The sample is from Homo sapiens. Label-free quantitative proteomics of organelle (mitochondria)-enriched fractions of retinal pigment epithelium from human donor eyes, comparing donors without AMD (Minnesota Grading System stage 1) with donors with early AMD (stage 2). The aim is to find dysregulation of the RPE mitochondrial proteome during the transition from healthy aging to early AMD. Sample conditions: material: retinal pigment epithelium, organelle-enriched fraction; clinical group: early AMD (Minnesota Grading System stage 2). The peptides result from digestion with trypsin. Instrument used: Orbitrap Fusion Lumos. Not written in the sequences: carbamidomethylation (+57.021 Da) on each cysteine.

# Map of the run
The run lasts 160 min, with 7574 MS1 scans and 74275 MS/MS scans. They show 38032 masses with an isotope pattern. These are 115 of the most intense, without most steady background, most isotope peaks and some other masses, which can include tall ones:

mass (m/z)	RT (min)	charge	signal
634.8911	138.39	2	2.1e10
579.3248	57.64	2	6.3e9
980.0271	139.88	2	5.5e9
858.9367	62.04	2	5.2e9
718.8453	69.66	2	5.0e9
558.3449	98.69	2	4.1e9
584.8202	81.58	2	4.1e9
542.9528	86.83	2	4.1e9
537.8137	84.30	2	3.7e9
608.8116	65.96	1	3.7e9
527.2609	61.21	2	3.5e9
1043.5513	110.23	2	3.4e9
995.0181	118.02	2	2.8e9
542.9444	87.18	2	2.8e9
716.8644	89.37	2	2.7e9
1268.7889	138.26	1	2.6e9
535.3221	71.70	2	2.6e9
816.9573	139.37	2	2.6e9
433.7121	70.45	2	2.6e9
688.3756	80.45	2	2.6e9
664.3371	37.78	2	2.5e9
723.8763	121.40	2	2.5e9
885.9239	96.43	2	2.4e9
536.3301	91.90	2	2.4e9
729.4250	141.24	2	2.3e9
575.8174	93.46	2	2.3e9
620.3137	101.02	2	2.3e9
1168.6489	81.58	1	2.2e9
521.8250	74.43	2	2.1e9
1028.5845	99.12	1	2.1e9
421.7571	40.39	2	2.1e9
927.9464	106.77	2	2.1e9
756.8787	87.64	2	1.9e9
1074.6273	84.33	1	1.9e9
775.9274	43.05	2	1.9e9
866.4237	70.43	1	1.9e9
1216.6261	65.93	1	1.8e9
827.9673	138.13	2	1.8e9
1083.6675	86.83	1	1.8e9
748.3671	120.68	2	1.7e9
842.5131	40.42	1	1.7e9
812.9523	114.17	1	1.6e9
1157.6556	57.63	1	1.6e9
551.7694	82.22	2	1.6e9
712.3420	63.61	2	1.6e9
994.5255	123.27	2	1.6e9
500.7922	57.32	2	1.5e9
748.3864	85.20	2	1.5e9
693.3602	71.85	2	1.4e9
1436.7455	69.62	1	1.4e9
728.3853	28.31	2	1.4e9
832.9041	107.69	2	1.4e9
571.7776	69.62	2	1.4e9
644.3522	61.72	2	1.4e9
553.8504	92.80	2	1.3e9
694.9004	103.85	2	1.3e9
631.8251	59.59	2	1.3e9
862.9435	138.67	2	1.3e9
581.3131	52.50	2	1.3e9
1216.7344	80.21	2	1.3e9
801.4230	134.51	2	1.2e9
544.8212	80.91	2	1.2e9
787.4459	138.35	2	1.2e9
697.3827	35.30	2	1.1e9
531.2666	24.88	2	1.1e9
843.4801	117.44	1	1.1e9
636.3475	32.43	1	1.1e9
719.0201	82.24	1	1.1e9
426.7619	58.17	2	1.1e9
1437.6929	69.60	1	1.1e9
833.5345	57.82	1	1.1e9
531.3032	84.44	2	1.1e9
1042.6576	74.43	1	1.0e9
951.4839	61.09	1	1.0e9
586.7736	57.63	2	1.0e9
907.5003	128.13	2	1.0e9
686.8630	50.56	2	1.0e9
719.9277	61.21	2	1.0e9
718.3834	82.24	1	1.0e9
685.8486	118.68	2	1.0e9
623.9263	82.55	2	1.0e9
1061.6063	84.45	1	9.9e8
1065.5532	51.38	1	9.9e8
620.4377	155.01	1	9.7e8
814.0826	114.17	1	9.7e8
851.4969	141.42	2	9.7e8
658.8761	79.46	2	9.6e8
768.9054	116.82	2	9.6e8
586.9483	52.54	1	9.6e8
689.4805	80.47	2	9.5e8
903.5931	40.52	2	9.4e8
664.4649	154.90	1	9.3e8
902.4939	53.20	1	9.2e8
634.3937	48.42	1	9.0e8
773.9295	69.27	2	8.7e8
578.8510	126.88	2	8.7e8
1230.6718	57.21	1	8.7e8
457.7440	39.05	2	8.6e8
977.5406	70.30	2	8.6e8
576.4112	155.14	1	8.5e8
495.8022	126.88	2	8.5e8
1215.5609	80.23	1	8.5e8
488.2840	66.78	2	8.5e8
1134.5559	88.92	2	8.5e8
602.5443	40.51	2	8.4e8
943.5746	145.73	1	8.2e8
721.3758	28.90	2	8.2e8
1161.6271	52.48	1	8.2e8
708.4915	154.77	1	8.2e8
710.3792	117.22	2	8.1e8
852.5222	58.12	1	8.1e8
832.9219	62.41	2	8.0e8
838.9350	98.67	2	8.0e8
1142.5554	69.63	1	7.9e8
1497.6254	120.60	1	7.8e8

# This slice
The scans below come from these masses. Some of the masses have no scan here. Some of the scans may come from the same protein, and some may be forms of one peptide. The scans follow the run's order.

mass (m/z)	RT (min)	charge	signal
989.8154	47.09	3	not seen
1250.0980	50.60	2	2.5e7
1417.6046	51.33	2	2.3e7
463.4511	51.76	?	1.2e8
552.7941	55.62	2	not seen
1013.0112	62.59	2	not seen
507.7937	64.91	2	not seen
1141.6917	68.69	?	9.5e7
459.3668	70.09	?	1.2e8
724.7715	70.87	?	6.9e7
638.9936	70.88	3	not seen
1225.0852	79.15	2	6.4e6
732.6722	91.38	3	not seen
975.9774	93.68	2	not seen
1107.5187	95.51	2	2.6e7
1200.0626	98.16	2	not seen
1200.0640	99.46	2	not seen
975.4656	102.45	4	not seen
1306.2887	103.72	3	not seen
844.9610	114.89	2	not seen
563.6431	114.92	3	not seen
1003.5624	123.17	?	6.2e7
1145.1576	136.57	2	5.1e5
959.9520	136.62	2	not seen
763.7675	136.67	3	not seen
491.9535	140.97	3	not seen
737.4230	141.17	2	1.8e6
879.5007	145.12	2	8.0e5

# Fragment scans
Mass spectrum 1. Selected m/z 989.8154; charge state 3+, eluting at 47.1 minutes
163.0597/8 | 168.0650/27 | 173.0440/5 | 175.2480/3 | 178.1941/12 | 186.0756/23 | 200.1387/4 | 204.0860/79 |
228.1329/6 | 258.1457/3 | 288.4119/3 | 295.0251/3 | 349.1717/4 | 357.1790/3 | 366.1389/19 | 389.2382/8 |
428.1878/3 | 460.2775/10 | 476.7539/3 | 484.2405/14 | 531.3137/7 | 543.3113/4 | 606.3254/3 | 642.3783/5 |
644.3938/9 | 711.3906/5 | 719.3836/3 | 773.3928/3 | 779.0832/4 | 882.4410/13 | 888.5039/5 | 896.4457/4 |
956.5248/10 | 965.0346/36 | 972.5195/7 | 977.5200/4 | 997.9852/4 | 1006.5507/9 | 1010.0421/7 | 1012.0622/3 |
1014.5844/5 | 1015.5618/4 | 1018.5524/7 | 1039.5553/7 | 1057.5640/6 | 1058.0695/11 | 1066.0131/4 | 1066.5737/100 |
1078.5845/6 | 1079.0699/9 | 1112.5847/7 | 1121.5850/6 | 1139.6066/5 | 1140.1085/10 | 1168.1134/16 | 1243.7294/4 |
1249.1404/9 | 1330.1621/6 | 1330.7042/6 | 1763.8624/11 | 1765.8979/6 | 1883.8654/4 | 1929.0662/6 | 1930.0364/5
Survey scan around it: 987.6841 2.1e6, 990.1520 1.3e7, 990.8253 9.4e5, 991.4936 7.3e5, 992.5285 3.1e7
Fragment assignments:
389.2382: y3
460.2775: y4
531.3137: y5
644.3938: y6
1014.5844: y9
1243.7294: y11
228.1329: b2
357.1790: b3
258.1457: y2-H2O
200.1387: a2
168.0650: ox HexNAc-2H2O
186.0756: ox HexNAc-H2O
204.0860: ox HexNAc
366.1389: ox HexHexNAc
711.3906: Y1(3+)
779.0832: Y2(3+)
965.0346: Y0(2+)
1066.5737: Y1(2+)
1139.6066: Y1+Fuc(2+)
1168.1134: Y2(2+)
1249.1404: Y3(2+)
1330.1621: Y4(2+)
1929.0662: Y0
1140.1085: Y1+Fuc(2+)+i
Best match: NLEKN[Glycan:HexNAc2Hex3Fuc1]STKQEILAALEK 0.90

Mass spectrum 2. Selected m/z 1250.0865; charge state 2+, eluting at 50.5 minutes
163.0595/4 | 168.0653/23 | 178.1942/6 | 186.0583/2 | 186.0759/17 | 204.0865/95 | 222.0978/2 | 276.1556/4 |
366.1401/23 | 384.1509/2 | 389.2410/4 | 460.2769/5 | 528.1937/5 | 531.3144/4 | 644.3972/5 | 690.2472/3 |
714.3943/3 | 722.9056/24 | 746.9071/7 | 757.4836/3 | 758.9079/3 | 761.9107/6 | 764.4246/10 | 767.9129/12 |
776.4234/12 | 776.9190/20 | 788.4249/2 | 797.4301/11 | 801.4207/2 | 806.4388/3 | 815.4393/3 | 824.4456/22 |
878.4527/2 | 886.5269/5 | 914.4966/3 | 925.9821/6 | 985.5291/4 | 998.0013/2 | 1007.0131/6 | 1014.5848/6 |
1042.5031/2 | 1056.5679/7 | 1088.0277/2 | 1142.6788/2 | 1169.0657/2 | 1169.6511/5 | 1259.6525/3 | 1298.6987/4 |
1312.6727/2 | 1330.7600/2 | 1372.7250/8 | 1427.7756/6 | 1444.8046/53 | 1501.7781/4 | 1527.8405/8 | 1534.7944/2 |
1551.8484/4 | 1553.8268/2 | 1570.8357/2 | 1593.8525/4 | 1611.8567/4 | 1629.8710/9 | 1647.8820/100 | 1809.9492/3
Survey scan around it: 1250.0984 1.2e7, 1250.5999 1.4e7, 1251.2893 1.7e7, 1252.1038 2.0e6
Fragment assignments:
276.1556: y2
389.2410: y3
460.2769: y4
531.3144: y5
644.3972: y6
757.4836: y7
886.5269: y8
1014.5848: y9
1142.6788: y10
1330.7600: y12
914.4966: b8
985.5291: b9
1056.5679: b10
1169.6511: b11
1298.6987: b12
168.0653: ox HexNAc-2H2O
186.0759: ox HexNAc-H2O
204.0865: ox HexNAc
366.1401: ox HexHexNAc
528.1937: ox Hex2HexNAc
722.9056: Y0(2+)
824.4456: Y1(2+)
925.9821: Y2(2+)
1007.0131: Y3(2+)
1088.0277: Y4(2+)
1169.0657: Y5(2+)
1444.8046: Y0
1647.8820: Y1
Best match: N[Glycan:HexNAc2Hex4]STKQEILAALEK 0.90

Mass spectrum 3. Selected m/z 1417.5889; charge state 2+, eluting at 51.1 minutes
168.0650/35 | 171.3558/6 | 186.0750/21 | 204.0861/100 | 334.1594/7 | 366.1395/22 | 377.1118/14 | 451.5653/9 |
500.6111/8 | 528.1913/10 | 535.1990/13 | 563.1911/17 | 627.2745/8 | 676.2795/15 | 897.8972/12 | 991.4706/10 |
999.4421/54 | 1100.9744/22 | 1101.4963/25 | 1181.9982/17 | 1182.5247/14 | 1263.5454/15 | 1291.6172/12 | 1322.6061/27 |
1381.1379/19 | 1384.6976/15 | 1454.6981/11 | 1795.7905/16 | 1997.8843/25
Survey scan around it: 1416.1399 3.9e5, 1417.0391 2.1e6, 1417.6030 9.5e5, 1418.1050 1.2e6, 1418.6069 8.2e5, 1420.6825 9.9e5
Fragment assignments:
377.1118: b3
563.1911: b4
676.2795: b5
1101.4963: y10-H2O
535.1990: a4
168.0650: ox HexNAc-2H2O
186.0750: ox HexNAc-H2O
204.0861: ox HexNAc
366.1395: ox HexHexNAc
528.1913: ox Hex2HexNAc
897.8972: Y0(2+)
999.4421: Y1(2+)
1100.9744: Y2(2+)
1181.9982: Y3(2+)
1997.8843: Y1
Best match: TCDWLPKPNMSASCK carrying about 1038 Da of N-glycan of unsettled composition, taking the precursor as the M+1 isotope peak 0.90

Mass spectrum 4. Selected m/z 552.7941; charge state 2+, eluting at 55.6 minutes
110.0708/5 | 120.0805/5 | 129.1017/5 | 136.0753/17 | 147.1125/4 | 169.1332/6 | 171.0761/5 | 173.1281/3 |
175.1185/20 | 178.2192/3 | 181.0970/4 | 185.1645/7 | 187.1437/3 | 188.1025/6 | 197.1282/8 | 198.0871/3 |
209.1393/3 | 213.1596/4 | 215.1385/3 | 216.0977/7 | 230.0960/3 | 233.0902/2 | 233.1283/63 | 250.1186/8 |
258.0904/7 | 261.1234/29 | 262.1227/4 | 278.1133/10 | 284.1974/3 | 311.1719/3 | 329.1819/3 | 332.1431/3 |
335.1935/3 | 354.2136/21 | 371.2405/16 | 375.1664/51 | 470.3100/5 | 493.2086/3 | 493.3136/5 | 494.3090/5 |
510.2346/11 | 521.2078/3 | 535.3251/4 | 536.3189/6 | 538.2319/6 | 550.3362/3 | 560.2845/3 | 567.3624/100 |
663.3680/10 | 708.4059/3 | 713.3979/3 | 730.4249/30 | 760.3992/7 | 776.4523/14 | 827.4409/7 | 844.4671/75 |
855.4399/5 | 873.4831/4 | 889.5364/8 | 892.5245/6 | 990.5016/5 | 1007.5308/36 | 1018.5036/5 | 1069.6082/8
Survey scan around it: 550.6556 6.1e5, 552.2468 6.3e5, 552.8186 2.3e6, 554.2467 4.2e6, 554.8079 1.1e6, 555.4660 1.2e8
Fragment assignments:
175.1185: y1
371.2405: y3
470.3100: y4
567.3624: y5
730.4249: y6
844.4671: y7
1007.5308: y8
261.1234: b2
375.1664: b3
538.2319: b4
354.2136: y3-NH3
550.3362: y5-NH3
713.3979: y6-NH3
827.4409: y7-NH3
990.5016: y8-NH3
521.2078: b4-NH3
233.1283: a2
510.2346: a4
169.1332: int PV-CO
197.1282: int PV
250.1186: int YN-CO
278.1133: int YN
136.0753: imm Y
Best match: PYNYPVPVR 0.99

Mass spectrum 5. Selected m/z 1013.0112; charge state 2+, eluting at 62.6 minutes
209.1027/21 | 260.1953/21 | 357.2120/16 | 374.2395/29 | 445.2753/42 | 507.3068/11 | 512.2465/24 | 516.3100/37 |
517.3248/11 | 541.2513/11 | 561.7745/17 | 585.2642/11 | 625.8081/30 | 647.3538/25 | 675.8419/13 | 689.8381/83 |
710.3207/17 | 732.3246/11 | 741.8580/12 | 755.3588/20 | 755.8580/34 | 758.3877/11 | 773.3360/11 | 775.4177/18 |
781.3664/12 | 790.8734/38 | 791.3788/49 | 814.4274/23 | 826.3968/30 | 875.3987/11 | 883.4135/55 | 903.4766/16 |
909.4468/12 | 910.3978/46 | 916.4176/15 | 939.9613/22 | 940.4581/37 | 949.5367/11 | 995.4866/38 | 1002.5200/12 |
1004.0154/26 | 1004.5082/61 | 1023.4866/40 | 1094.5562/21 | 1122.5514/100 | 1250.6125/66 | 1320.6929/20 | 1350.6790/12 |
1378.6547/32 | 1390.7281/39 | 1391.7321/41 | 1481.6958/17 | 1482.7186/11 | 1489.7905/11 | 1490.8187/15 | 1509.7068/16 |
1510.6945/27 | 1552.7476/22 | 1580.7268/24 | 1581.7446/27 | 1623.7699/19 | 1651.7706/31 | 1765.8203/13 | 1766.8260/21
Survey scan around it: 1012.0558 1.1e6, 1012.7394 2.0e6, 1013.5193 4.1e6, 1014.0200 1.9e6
Fragment assignments:
260.1953: y2
374.2395: y3
445.2753: y4
516.3100: y5
647.3538: y6
775.4177: y7
903.4766: y8
209.1027: b2
710.3207: b6
781.3664: b7
910.3978: b8
1023.4866: b9
512.2465: b9(2+)
1122.5514: b10
561.7745: b10(2+)
1250.6125: b11
625.8081: b11(2+)
1378.6547: b12
689.8381: b12(2+)
1509.7068: b13
755.3588: b13(2+)
1580.7268: b14
790.8734: b14(2+)
1651.7706: b15
826.3968: b15(2+)
1765.8203: b16
883.4135: b16(2+)
939.9613: b17(2+)
357.2120: y3-NH3
758.3877: y7-NH3
995.4866: a9
1094.5562: a10
1350.6790: a12
1552.7476: a14
1004.0154: p-H2O(2+)
1004.5082: p-NH3(2+)
755.8580: b13(2+)+i
791.3788: b14(2+)+i
940.4581: b17(2+)+i
1766.8260: b16+i
Best match: HASREEAELVQQMAANIK 0.99

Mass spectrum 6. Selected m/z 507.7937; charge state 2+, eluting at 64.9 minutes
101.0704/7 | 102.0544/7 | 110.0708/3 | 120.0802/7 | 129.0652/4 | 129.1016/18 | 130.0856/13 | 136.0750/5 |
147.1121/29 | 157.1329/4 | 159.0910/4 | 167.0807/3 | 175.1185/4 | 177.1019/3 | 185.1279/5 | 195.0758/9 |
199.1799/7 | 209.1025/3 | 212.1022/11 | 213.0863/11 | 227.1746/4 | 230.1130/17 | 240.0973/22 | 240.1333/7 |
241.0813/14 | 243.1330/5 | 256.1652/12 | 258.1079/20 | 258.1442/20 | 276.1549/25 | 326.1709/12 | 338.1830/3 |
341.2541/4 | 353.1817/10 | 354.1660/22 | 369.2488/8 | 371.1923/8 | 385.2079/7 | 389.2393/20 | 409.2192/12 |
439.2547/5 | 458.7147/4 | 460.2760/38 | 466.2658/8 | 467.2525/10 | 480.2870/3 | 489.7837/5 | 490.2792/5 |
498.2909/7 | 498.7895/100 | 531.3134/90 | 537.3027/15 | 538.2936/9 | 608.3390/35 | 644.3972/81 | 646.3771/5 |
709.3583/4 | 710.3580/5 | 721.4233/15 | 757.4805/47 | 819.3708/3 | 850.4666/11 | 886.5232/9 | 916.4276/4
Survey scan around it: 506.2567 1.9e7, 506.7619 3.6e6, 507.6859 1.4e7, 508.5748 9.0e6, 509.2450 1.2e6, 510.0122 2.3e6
Fragment assignments:
147.1121: y1
276.1549: y2
389.2393: y3
460.2760: y4
531.3134: y5
644.3972: y6
757.4805: y7
886.5232: y8
258.1079: b2
371.1923: b3
129.1016: y1-H2O
130.0856: y1-NH3
258.1442: y2-H2O
240.0973: b2-H2O
241.0813: b2-NH3
353.1817: b3-H2O
354.1660: b3-NH3
466.2658: b4-H2O
467.2525: b4-NH3
537.3027: b5-H2O
608.3390: b6-H2O
721.4233: b7-H2O
850.4666: b8-H2O
101.0704: a1
230.1130: a2
498.7895: p-H2O(2+)
157.1329: int LA-CO
185.1279: int LA
199.1799: int IL-CO
227.1746: int IL
243.1330: int EI
256.1652: int LAA
369.2488: int ILAA
385.2079: int AALE
102.0544: imm E
Best match: QEILAALEK 0.99

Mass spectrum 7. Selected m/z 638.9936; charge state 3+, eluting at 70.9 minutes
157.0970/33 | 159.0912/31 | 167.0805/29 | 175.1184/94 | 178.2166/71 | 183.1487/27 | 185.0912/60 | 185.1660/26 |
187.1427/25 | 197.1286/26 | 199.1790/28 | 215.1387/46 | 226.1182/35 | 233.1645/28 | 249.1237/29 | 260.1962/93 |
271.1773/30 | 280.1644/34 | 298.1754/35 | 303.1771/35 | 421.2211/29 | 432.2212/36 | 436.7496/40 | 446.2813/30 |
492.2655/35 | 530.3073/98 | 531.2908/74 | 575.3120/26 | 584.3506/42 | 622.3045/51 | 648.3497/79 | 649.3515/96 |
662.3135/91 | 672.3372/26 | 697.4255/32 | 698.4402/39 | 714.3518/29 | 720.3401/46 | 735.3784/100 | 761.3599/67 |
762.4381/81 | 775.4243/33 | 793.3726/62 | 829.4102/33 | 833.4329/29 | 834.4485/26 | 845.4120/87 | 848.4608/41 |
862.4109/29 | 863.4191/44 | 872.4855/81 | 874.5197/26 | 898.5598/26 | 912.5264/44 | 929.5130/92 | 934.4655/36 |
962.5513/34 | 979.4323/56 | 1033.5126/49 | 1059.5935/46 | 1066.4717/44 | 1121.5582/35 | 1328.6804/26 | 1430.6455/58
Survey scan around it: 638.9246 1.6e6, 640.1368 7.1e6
Fragment assignments:
260.1962: y2
446.2813: y3
575.3120: y4
775.4243: y6
872.4855: y7
436.7496: y7(2+)
929.5130: y8
197.1286: b2
421.2211: b4
761.3599: b7
662.3135: b13-NH3(2+)
280.1644: int PSL-H2O
298.1754: int PSL
159.0912: imm W
Best match: VPSHPQDPQGPSLEWLK 0.99

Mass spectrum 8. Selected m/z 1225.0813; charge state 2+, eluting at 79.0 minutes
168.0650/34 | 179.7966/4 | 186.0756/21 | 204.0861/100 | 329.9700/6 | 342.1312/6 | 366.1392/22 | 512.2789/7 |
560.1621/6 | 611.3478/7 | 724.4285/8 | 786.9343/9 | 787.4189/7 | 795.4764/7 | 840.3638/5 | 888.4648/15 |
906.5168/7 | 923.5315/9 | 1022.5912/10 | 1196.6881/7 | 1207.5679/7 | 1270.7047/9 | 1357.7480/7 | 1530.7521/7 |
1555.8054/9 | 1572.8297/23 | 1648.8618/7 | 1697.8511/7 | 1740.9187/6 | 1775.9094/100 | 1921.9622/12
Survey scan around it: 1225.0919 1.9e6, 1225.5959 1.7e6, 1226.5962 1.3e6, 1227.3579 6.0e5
Fragment assignments:
512.2789: y4
611.3478: y5
724.4285: y6
795.4764: y7
923.5315: y8
1022.5912: y9
1270.7047: y11
1357.7480: y12
168.0650: ox HexNAc-2H2O
186.0756: ox HexNAc-H2O
204.0861: ox HexNAc
366.1392: ox HexHexNAc
888.4648: Y1(2+)
1572.8297: Y0
1775.9094: Y1
1921.9622: Y1+Fuc
Best match: TN[Glycan:HexNAc2Hex2Fuc1]STFVQALVEHVK 0.90

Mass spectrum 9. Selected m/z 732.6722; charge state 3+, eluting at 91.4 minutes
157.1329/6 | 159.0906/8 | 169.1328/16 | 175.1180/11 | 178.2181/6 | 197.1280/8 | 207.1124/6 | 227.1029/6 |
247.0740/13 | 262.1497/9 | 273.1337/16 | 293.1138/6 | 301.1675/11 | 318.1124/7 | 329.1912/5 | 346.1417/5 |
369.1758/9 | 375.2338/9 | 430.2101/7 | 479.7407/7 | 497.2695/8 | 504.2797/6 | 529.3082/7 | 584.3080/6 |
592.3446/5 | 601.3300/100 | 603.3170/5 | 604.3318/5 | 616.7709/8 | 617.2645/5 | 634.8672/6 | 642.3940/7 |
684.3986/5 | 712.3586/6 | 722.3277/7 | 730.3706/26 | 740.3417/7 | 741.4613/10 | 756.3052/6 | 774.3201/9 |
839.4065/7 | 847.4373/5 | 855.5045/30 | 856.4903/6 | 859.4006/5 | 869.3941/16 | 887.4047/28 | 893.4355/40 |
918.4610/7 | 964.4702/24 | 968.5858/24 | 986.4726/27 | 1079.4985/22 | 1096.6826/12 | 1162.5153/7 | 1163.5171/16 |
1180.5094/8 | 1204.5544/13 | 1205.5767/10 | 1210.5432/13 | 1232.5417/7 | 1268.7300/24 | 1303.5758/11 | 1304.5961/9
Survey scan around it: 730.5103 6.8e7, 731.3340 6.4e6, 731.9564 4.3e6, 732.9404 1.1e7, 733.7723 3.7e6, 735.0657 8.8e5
Fragment assignments:
175.1180: y1
262.1497: y2
375.2338: y3
504.2797: y4
601.3300: y5
301.1675: y5(2+)
730.3706: y6
893.4355: y7
964.4702: y8
1079.4985: y9
1210.5432: y10
774.3201: b7
887.4047: b8
986.4726: b9
1232.5417: b11
616.7709: b11(2+)
1303.5758: b12
584.3080: y5-NH3
712.3586: y6-H2O
756.3052: b7-H2O
869.3941: b8-H2O
227.1029: int EP
247.0740: int MD
293.1138: int YE
318.1124: int MDA
346.1417: int VMD
Best match: FFD[Dehydrated]HSGTLVMDAYEPEISR 0.50 or FFDHSGT[Dehydrated]LVMDAYEPEISR 0.25 or FFDHS[Dehydrated]GTLVMDAYEPEISR 0.15

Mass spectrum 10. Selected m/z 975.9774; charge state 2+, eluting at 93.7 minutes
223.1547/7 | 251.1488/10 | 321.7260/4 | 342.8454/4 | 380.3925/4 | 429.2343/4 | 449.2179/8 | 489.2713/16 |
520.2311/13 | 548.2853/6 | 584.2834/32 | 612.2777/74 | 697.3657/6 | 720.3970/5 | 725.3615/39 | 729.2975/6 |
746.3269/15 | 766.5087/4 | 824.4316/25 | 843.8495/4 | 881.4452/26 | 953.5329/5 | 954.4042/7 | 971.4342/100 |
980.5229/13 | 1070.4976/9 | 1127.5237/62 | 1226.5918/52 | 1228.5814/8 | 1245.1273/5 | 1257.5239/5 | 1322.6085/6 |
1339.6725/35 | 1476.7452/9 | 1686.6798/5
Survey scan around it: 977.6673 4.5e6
Fragment assignments:
520.2311: y4
746.3269: y6
971.4342: y8
1070.4976: y9
1127.5237: y10
1226.5918: y11
1339.6725: y12
1476.7452: y13
612.2777: b5
725.3615: b6
824.4316: b7
881.4452: b8
980.5229: b9
729.2975: y6-NH3
954.4042: y8-NH3
584.2834: a5
697.3657: a6
223.1547: int LH-CO
251.1488: int LH
Best match: [Gln->pyro-Glu]-QSYLHLVGVPQPEGQCR 0.99

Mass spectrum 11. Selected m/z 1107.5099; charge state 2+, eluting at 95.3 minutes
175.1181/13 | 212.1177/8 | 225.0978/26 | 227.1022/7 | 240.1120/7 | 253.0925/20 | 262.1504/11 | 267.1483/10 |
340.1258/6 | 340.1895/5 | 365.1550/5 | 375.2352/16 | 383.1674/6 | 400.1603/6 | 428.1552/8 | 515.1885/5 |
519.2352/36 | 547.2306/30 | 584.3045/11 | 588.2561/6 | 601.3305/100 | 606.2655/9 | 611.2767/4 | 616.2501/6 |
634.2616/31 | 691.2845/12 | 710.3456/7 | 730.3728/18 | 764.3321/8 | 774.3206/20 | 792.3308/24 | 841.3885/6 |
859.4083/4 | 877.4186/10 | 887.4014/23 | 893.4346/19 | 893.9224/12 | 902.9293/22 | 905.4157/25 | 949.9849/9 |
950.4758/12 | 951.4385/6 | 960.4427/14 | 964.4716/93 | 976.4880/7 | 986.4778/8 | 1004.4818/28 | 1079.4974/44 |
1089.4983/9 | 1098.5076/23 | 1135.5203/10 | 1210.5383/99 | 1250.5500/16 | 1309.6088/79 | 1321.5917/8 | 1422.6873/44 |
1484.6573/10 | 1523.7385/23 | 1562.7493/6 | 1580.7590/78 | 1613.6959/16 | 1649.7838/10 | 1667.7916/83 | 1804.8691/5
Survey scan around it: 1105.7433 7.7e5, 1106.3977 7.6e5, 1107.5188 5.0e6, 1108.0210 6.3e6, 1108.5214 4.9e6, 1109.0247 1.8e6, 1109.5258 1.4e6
Fragment assignments:
175.1181: y1
262.1504: y2
375.2352: y3
601.3305: y5
730.3728: y6
893.4346: y7
964.4716: y8
1079.4974: y9
1210.5383: y10
1309.6088: y11
1422.6873: y12
1523.7385: y13
1580.7590: y14
1667.7916: y15
902.9293: y16(2+)
960.4427: y17(2+)
547.2306: b4
634.2616: b5
691.2845: b6
792.3308: b7
905.4157: b8
1004.4818: b9
1135.5203: b10
1250.5500: b11
1321.5917: b12
1484.6573: b13
1613.6959: b14
584.3045: y5-NH3
1562.7493: y14-H2O
1649.7838: y15-H2O
893.9224: y16-H2O(2+)
951.4385: y17-H2O(2+)
616.2501: b5-H2O
774.3206: b7-H2O
887.4014: b8-H2O
986.4778: b9-H2O
267.1483: a2
519.2352: a4
606.2655: a5
764.3321: a7
877.4186: a8
976.4880: a9
1098.5076: p-H2O(2+)
225.0978: int HS
227.1022: int EP
253.0925: int DH
340.1258: int DHS
383.1674: int HSGT
400.1603: int FDH
Best match: FFDHSGTLVMDAYEPEISR 0.99

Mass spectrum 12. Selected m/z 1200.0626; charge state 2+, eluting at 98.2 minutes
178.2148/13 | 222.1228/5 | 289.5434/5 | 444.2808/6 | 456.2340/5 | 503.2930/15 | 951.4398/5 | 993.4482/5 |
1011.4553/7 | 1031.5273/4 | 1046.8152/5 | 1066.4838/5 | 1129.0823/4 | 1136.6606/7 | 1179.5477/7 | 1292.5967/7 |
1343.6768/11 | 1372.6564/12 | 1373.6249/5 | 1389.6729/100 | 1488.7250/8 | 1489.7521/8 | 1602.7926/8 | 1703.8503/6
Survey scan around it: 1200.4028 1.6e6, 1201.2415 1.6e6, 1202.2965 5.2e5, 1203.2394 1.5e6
Fragment assignments:
503.2930: y4
951.4398: y8
1179.5477: y10
1389.6729: y12
1488.7250: y13
1602.7926: y14
1703.8503: y15
1372.6564: y12-NH3
993.4482: b9-NH3
Best match: YAFGQETNVPLNNFS[Formyl]ADQVTR 0.35

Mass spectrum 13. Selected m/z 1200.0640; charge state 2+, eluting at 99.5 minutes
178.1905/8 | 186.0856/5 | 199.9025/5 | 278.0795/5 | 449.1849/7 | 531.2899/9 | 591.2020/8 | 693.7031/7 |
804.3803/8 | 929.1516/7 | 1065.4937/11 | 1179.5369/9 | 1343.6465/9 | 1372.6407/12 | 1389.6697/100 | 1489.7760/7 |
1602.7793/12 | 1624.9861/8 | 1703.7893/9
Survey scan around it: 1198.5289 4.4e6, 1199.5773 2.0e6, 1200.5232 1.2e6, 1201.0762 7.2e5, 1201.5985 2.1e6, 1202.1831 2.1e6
Fragment assignments:
531.2899: y4
804.3803: y7
1065.4937: y9
1179.5369: y10
1389.6697: y12
1602.7793: y14
1372.6407: y12-NH3
186.0856: int GQ
Best match: YAFGQETNVPLNNFSADQVT[Formyl]R 0.30 or YAFGQETNVPLNNFS[Formyl]ADQVTR 0.10

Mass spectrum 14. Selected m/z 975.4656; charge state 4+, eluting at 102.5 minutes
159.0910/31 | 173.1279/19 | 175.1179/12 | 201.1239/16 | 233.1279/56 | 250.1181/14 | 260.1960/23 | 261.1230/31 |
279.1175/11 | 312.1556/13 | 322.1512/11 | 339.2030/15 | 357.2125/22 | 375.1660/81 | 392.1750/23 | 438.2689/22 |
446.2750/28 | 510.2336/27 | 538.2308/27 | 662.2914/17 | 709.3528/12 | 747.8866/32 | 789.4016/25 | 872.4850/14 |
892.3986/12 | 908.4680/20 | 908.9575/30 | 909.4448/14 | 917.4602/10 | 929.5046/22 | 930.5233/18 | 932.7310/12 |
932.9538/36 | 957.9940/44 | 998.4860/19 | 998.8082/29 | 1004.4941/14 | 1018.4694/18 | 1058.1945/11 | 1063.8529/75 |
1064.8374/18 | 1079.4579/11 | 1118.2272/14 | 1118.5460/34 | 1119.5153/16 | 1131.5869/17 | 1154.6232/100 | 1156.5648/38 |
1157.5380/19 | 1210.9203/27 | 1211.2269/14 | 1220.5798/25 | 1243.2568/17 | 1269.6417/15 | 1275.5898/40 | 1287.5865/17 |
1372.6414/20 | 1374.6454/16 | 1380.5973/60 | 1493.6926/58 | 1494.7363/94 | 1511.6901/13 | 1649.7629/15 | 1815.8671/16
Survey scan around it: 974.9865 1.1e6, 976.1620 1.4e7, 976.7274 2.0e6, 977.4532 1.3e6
Fragment assignments:
260.1960: y2
446.2750: y3
872.4850: y7
929.5046: y8
1154.6232: y10
1269.6417: y11
1494.7363: y13
747.8866: y13(2+)
1815.8671: y16
908.4680: y16(2+)
957.9940: y17(2+)
998.4860: y27(3+)
1063.8529: y29(3+)
1118.2272: y30(3+)
322.1512: int PSH
375.1660: int PYN
538.2308: int PYNY
662.2914: int PSHPQD
159.0910: imm W
Best match: ATPYNYPVPVRDDGNMPD[Dehydrated]VPSHPQDPQGPSLEWLK 0.10 or ATPYNYPVPVRD[Dehydrated]DGNMPDVPSHPQDPQGPSLEWLK 0.10 or ATPYNYPVPVRDD[Dehydrated]GNMPDVPSHPQDPQGPSLEWLK 0.10

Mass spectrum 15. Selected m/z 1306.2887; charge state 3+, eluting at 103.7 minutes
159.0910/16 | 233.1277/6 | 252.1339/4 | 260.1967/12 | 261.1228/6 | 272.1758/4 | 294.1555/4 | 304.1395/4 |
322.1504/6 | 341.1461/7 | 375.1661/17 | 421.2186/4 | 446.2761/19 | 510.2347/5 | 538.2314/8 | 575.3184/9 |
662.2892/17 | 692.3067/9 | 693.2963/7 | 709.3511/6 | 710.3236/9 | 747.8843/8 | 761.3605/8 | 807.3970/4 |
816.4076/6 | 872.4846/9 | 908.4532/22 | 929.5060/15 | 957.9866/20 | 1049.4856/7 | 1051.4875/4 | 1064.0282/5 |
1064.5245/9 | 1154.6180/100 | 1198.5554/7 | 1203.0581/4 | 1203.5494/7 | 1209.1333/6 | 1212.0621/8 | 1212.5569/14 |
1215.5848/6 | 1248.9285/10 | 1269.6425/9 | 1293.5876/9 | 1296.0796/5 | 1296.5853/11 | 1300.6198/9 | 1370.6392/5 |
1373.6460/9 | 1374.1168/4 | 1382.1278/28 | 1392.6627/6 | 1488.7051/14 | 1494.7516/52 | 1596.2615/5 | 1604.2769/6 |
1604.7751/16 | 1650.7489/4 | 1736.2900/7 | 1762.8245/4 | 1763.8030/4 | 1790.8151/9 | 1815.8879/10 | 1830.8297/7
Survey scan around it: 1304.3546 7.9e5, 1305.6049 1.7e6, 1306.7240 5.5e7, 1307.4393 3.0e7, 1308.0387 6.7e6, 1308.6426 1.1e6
Compared with scan 7, the neutral mass is about 2001.89 Da heavier. Shared peaks include scan 7's y2, y3, y4, y7 and y8.
Fragment assignments:
260.1967: y2
446.2761: y3
575.3184: y4
872.4846: y7
929.5060: y8
1154.6180: y10
1269.6425: y11
1494.7516: y13
747.8843: y13(2+)
816.4076: y14(2+)
1815.8879: y16
908.4532: y16(2+)
957.9866: y17(2+)
1064.0282: y19(2+)
1604.2769: y29(2+)
1248.9285: y33(3+)
1488.7051: b13
1790.8151: b16
1051.4875: b19(2+)
1212.0621: b22(2+)
1382.1278: b25(2+)
1736.2900: b32(2+)
807.3970: y14-H2O(2+)
252.1339: b3-H2O
692.3067: b6-H2O
1203.0581: b22-H2O(2+)
1203.5494: b22-NH3(2+)
1762.8245: a16
1300.6198: p-NH3(3+)
233.1277: int PY-CO
261.1228: int PY
304.1395: int PSH-H2O
322.1504: int PSH
341.1461: int PQD
375.1661: int PYN
421.2186: int VPSH
538.2314: int PYNY
662.2892: int PSHPQD
159.0910: imm W
1064.5245: y19(2+)+i
1212.5569: b22(2+)+i
1604.7751: y29(2+)+i
Best match: ATPYNYPVPVRDDGNMPDVPSHPQDPQGPSLEWLK 0.90

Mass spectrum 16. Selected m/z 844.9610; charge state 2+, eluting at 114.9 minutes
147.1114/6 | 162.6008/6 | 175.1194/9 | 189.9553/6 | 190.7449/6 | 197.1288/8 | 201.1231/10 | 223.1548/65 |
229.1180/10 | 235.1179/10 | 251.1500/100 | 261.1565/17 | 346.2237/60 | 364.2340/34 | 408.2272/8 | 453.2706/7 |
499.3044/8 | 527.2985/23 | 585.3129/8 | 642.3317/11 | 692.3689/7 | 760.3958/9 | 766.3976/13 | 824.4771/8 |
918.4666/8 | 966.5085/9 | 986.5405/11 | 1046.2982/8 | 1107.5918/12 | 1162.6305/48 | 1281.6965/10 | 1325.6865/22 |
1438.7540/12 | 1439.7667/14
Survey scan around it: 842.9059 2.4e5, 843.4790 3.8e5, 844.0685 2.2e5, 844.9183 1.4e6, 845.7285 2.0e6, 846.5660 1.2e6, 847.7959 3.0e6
Fragment assignments:
147.1114: y1
261.1565: y2
408.2272: y3
766.3976: y6
966.5085: y8
1162.6305: y10
1325.6865: y11
1438.7540: y12
251.1500: b2
364.2340: b3
527.2985: b4
824.4771: b7
1281.6965: b11
346.2237: b3-H2O
453.2706: b8-H2O(2+)
223.1548: a2
499.3044: a4
197.1288: int PV
201.1231: int VT
642.3317: int PVTVNM
1439.7667: y12+i
Best match: HLLYPVTVNMLFNK 0.99

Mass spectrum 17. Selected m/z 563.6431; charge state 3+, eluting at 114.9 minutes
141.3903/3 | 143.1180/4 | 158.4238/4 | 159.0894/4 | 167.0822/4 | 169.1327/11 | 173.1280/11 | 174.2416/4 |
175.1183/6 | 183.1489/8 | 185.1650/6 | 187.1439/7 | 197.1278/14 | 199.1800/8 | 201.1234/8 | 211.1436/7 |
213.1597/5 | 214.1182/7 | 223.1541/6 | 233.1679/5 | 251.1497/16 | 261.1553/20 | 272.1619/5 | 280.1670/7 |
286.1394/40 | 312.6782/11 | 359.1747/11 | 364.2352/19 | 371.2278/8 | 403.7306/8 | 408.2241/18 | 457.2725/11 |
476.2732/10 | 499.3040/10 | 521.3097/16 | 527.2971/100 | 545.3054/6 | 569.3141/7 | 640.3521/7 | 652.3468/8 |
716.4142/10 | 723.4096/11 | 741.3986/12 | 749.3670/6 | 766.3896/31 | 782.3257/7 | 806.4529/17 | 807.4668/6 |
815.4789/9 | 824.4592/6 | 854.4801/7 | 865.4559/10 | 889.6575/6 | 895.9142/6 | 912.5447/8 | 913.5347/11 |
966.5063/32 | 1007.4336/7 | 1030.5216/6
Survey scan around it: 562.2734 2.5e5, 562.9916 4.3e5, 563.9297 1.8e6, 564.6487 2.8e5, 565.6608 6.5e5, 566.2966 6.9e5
The same neutral mass as scan 16, at another charge and at about the same time. Recurring here: that scan's b2, b3, b4, b7, y2, y3, y6 and y8.
Fragment assignments:
261.1553: y2
408.2241: y3
521.3097: y4
652.3468: y5
766.3896: y6
865.4559: y7
966.5063: y8
251.1497: b2
364.2352: b3
527.2971: b4
312.6782: b5(2+)
824.4592: b7
749.3670: y6-NH3
806.4529: b7-H2O
403.7306: b7-H2O(2+)
223.1541: a2
499.3040: a4
169.1327: int PV-CO
173.1280: int VT-CO
197.1278: int PV
201.1234: int VT
214.1182: int VN
359.1747: int NML
Best match: HLLYPVTVNMLFNK 0.99

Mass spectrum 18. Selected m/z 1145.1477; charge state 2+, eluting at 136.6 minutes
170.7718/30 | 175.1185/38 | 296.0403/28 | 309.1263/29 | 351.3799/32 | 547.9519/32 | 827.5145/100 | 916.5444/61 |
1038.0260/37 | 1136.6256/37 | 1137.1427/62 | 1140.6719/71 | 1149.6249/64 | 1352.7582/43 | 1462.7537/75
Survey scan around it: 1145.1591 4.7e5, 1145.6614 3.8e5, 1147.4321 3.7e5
Fragment assignments:
175.1185: y1
827.5145: y7
1140.6719: y10
1352.7582: y12
916.5444: y16(2+)
1149.6249: b11
1136.6256: p-NH3(2+)
Best match: LTGGEPLIRPDVVDIVAQLQR 0.90

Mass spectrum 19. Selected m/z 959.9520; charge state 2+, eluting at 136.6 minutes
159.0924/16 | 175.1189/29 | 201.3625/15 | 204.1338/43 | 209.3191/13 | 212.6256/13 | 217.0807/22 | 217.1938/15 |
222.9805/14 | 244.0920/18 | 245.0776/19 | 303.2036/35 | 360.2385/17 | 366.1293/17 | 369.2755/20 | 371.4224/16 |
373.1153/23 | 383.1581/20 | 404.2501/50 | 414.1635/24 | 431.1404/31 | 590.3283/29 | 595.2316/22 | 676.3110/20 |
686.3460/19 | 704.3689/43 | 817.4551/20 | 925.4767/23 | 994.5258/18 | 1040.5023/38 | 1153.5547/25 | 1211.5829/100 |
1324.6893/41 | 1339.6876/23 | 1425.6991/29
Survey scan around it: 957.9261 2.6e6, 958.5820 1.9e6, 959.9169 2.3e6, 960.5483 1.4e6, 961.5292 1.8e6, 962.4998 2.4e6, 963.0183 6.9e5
Fragment assignments:
204.1338: y2
303.2036: y3
404.2501: y4
590.3283: y5
704.3689: y6
817.4551: y7
1211.5829: y10
366.1293: b3
595.2316: b5
244.0920: int DQ
159.0924: imm W
Best match: YSDQTISCFLNWTVGK 0.99

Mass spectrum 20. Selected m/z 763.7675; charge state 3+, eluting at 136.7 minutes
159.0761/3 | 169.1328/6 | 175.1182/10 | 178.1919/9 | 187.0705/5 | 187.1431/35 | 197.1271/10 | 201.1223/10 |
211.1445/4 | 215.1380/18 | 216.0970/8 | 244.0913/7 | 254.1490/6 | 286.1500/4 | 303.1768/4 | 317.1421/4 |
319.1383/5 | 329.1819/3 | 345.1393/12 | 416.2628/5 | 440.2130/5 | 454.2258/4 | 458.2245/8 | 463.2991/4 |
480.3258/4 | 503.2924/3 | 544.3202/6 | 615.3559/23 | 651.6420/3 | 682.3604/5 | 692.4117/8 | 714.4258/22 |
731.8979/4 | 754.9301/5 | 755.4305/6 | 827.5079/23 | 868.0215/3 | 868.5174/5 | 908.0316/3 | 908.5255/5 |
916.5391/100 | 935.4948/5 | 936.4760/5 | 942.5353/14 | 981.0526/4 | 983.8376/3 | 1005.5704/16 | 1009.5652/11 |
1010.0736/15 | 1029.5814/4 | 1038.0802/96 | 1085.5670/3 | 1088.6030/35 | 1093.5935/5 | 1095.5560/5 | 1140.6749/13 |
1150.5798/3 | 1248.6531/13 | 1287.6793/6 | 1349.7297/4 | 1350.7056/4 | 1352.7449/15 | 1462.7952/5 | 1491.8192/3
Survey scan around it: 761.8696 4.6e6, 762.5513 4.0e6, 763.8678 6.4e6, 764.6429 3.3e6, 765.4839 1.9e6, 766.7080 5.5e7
The same neutral mass as scan 18, in a different charge state and at about the same time. Shared peaks include that scan's y1, y7, y10, y12 and y16(2+).
Fragment assignments:
175.1182: y1
303.1768: y2
416.2628: y3
544.3202: y4
615.3559: y5
714.4258: y6
827.5079: y7
942.5353: y8
1140.6749: y10
1352.7449: y12
754.9301: y13(2+)
868.0215: y15(2+)
916.5391: y16(2+)
981.0526: y17(2+)
1009.5652: y18(2+)
1038.0802: y19(2+)
1088.6030: y20(2+)
215.1380: b2
329.1819: b4
458.2245: b5
1462.7952: b14
731.8979: b14(2+)
286.1500: y2-NH3
1491.8192: y13-NH3
908.0316: y16-NH3(2+)
1029.5814: y19-NH3(2+)
197.1271: b2-H2O
254.1490: b3-H2O
440.2130: b5-H2O
187.1431: a2
159.0761: int TG
187.0705: int GE
211.1445: int PL
216.0970: int TGG
244.0913: int GGE
345.1393: int TGGE
480.3258: int PLIR
692.4117: int PLIRPD
755.4305: y13(2+)+i
868.5174: y15(2+)+i
908.5255: y16-NH3(2+)+i
1010.0736: y18(2+)+i
Best match: LTGGEPLIRPDVVDIVAQLQR 0.99

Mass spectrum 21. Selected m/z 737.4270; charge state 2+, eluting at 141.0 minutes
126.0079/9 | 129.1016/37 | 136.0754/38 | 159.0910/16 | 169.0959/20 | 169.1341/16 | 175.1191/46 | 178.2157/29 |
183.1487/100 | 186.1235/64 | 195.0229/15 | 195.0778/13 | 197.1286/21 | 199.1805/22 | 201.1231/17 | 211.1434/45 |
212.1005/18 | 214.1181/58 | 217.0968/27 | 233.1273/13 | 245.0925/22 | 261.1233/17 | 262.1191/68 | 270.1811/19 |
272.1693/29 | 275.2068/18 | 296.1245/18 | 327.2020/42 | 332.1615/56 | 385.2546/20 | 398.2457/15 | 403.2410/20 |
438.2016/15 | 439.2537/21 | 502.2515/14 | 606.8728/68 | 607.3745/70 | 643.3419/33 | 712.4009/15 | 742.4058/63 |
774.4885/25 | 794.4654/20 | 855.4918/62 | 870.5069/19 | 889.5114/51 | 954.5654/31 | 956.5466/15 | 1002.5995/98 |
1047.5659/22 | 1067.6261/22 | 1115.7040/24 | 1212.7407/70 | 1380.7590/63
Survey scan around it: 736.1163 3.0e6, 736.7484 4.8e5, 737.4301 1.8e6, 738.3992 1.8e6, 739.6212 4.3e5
Fragment assignments:
275.2068: y2
774.4885: y7
889.5114: y8
1002.5995: y9
1115.7040: y10
1212.7407: y11
606.8728: y11(2+)
262.1191: b2
129.1016: y1-H2O
245.0925: b2-NH3
439.2537: int PILD
607.3745: y11(2+)+i
Best match: FNPILDMLAALKK 0.99

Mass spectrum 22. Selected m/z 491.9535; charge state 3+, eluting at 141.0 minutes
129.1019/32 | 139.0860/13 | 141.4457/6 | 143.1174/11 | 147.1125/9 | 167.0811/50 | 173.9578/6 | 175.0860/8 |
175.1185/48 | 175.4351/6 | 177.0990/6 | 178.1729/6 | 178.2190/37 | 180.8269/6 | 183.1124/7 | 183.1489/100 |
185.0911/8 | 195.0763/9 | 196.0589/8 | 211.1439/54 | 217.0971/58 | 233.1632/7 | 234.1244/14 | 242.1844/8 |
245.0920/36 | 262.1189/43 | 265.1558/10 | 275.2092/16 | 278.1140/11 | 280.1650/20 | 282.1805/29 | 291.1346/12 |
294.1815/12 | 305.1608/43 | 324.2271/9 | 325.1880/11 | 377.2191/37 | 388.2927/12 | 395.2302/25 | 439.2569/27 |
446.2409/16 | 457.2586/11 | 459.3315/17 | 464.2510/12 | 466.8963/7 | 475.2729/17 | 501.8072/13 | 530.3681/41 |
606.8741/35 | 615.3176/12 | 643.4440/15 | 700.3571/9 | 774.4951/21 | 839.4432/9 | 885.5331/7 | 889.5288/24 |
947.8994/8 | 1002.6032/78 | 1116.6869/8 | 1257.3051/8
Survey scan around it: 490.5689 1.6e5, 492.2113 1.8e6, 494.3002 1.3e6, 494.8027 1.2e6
The same neutral mass as scan 21, at another charge and at about the same time. Shared peaks include that scan's b2, y2, y7, y8, y9 and y11(2+).
Fragment assignments:
147.1125: y1
275.2092: y2
388.2927: y3
459.3315: y4
530.3681: y5
643.4440: y6
774.4951: y7
889.5288: y8
1002.6032: y9
501.8072: y9(2+)
606.8741: y11(2+)
262.1189: b2
700.3571: b6
129.1019: y1-H2O
245.0920: b2-NH3
234.1244: a2
324.2271: int PIL
325.1880: int NPI
439.2569: int PILD
Best match: FNPILDMLAALKK 0.99

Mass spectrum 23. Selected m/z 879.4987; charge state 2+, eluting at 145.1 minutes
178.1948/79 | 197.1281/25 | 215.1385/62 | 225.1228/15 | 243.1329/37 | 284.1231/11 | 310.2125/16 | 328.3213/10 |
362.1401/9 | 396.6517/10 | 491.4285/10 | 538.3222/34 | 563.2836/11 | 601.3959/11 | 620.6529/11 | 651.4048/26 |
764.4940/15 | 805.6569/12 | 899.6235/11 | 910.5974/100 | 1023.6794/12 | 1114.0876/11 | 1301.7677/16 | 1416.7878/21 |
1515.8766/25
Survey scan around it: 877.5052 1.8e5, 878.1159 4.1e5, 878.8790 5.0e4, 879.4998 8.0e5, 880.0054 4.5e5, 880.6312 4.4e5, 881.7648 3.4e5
Fragment assignments:
601.3959: y5
910.5974: y8
1023.6794: y9
1301.7677: y11
1416.7878: y12
1515.8766: y13
243.1329: b2
225.1228: b2-H2O
215.1385: a2
197.1281: int PV
310.2125: int LPV
538.3222: int PVILD
651.4048: int PVILDI
Best match: EIVDS[Formyl]YLPVILDIIK 0.40

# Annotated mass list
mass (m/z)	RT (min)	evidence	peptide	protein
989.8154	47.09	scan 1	NLEKN[Glycan:HexNAc2Hex3Fuc1]STKQEILAALEK	PSAP
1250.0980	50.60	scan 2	N[Glycan:HexNAc2Hex4]STKQEILAALEK	PSAP
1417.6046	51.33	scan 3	TCDWLPKPNMSASCK plus an N-glycan near 1038 Da; its composition is open, taking the precursor as the M+1 isotope peak	PSAP
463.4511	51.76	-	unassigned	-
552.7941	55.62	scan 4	PYNYPVPVR	NDUFA3
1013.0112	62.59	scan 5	HASREEAELVQQMAANIK	TMEM120B
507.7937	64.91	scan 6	QEILAALEK	PSAP
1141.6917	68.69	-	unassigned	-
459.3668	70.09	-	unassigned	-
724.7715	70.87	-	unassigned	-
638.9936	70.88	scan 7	VPSHPQDPQGPSLEWLK	NDUFA3
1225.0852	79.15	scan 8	TN[Glycan:HexNAc2Hex2Fuc1]STFVQALVEHVK	PSAP
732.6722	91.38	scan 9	FFD[Dehydrated]HSGTLVMDAYEPEISR (site uncertain)	SPCS2
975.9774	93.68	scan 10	[Gln->pyro-Glu]-QSYLHLVGVPQPEGQCR	CYP39A1
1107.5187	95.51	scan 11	FFDHSGTLVMDAYEPEISR	SPCS2
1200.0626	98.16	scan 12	YAFGQETNVPLNNFS[Formyl]ADQVTR (only a guess)	NDUFA2, if the peptide is right
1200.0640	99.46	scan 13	YAFGQETNVPLNNFSADQVT[Formyl]R (only a guess)	NDUFA2, if the peptide is right
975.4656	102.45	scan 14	ATPYNYPVPVRDDGNMPD[Dehydrated]VPSHPQDPQGPSLEWLK (only a guess)	NDUFA3, if the peptide is right
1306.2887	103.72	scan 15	ATPYNYPVPVRDDGNMPDVPSHPQDPQGPSLEWLK	NDUFA3
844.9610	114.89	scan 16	HLLYPVTVNMLFNK	CYP39A1
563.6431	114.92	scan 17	HLLYPVTVNMLFNK	CYP39A1
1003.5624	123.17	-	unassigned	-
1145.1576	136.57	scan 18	LTGGEPLIRPDVVDIVAQLQR	MOCS1
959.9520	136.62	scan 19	YSDQTISCFLNWTVGK	HERPUD2
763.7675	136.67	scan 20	LTGGEPLIRPDVVDIVAQLQR	MOCS1
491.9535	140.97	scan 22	FNPILDMLAALKK	PHKB
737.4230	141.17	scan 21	FNPILDMLAALKK	PHKB
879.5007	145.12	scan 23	EIVDS[Formyl]YLPVILDIIK (only a guess)	PSAP, if the peptide is right

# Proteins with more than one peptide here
- Scans 1, 2, 3, 6 and 8: 5 peptides of Prosaposin (PSAP, P07602). These scans cover residues 93-107, 214-227 and 422-438 of its 524 residues. Scan 23 may belong here too.
- Scans 4, 7 and 15: 3 peptides of NADH dehydrogenase [ubiquinone] 1 alpha subcomplex subunit 3 (NDUFA3, O95167). These scans cover residues 48-82 of its 84 residues. Scan 14 may belong here too.
- Scans 10, 16 and 17: 2 peptides of 24-hydroxycholesterol 7-alpha-hydroxylase (CYP39A1, Q9NYL5). These scans cover residues 164-177 and 446-462 of its 469 residues.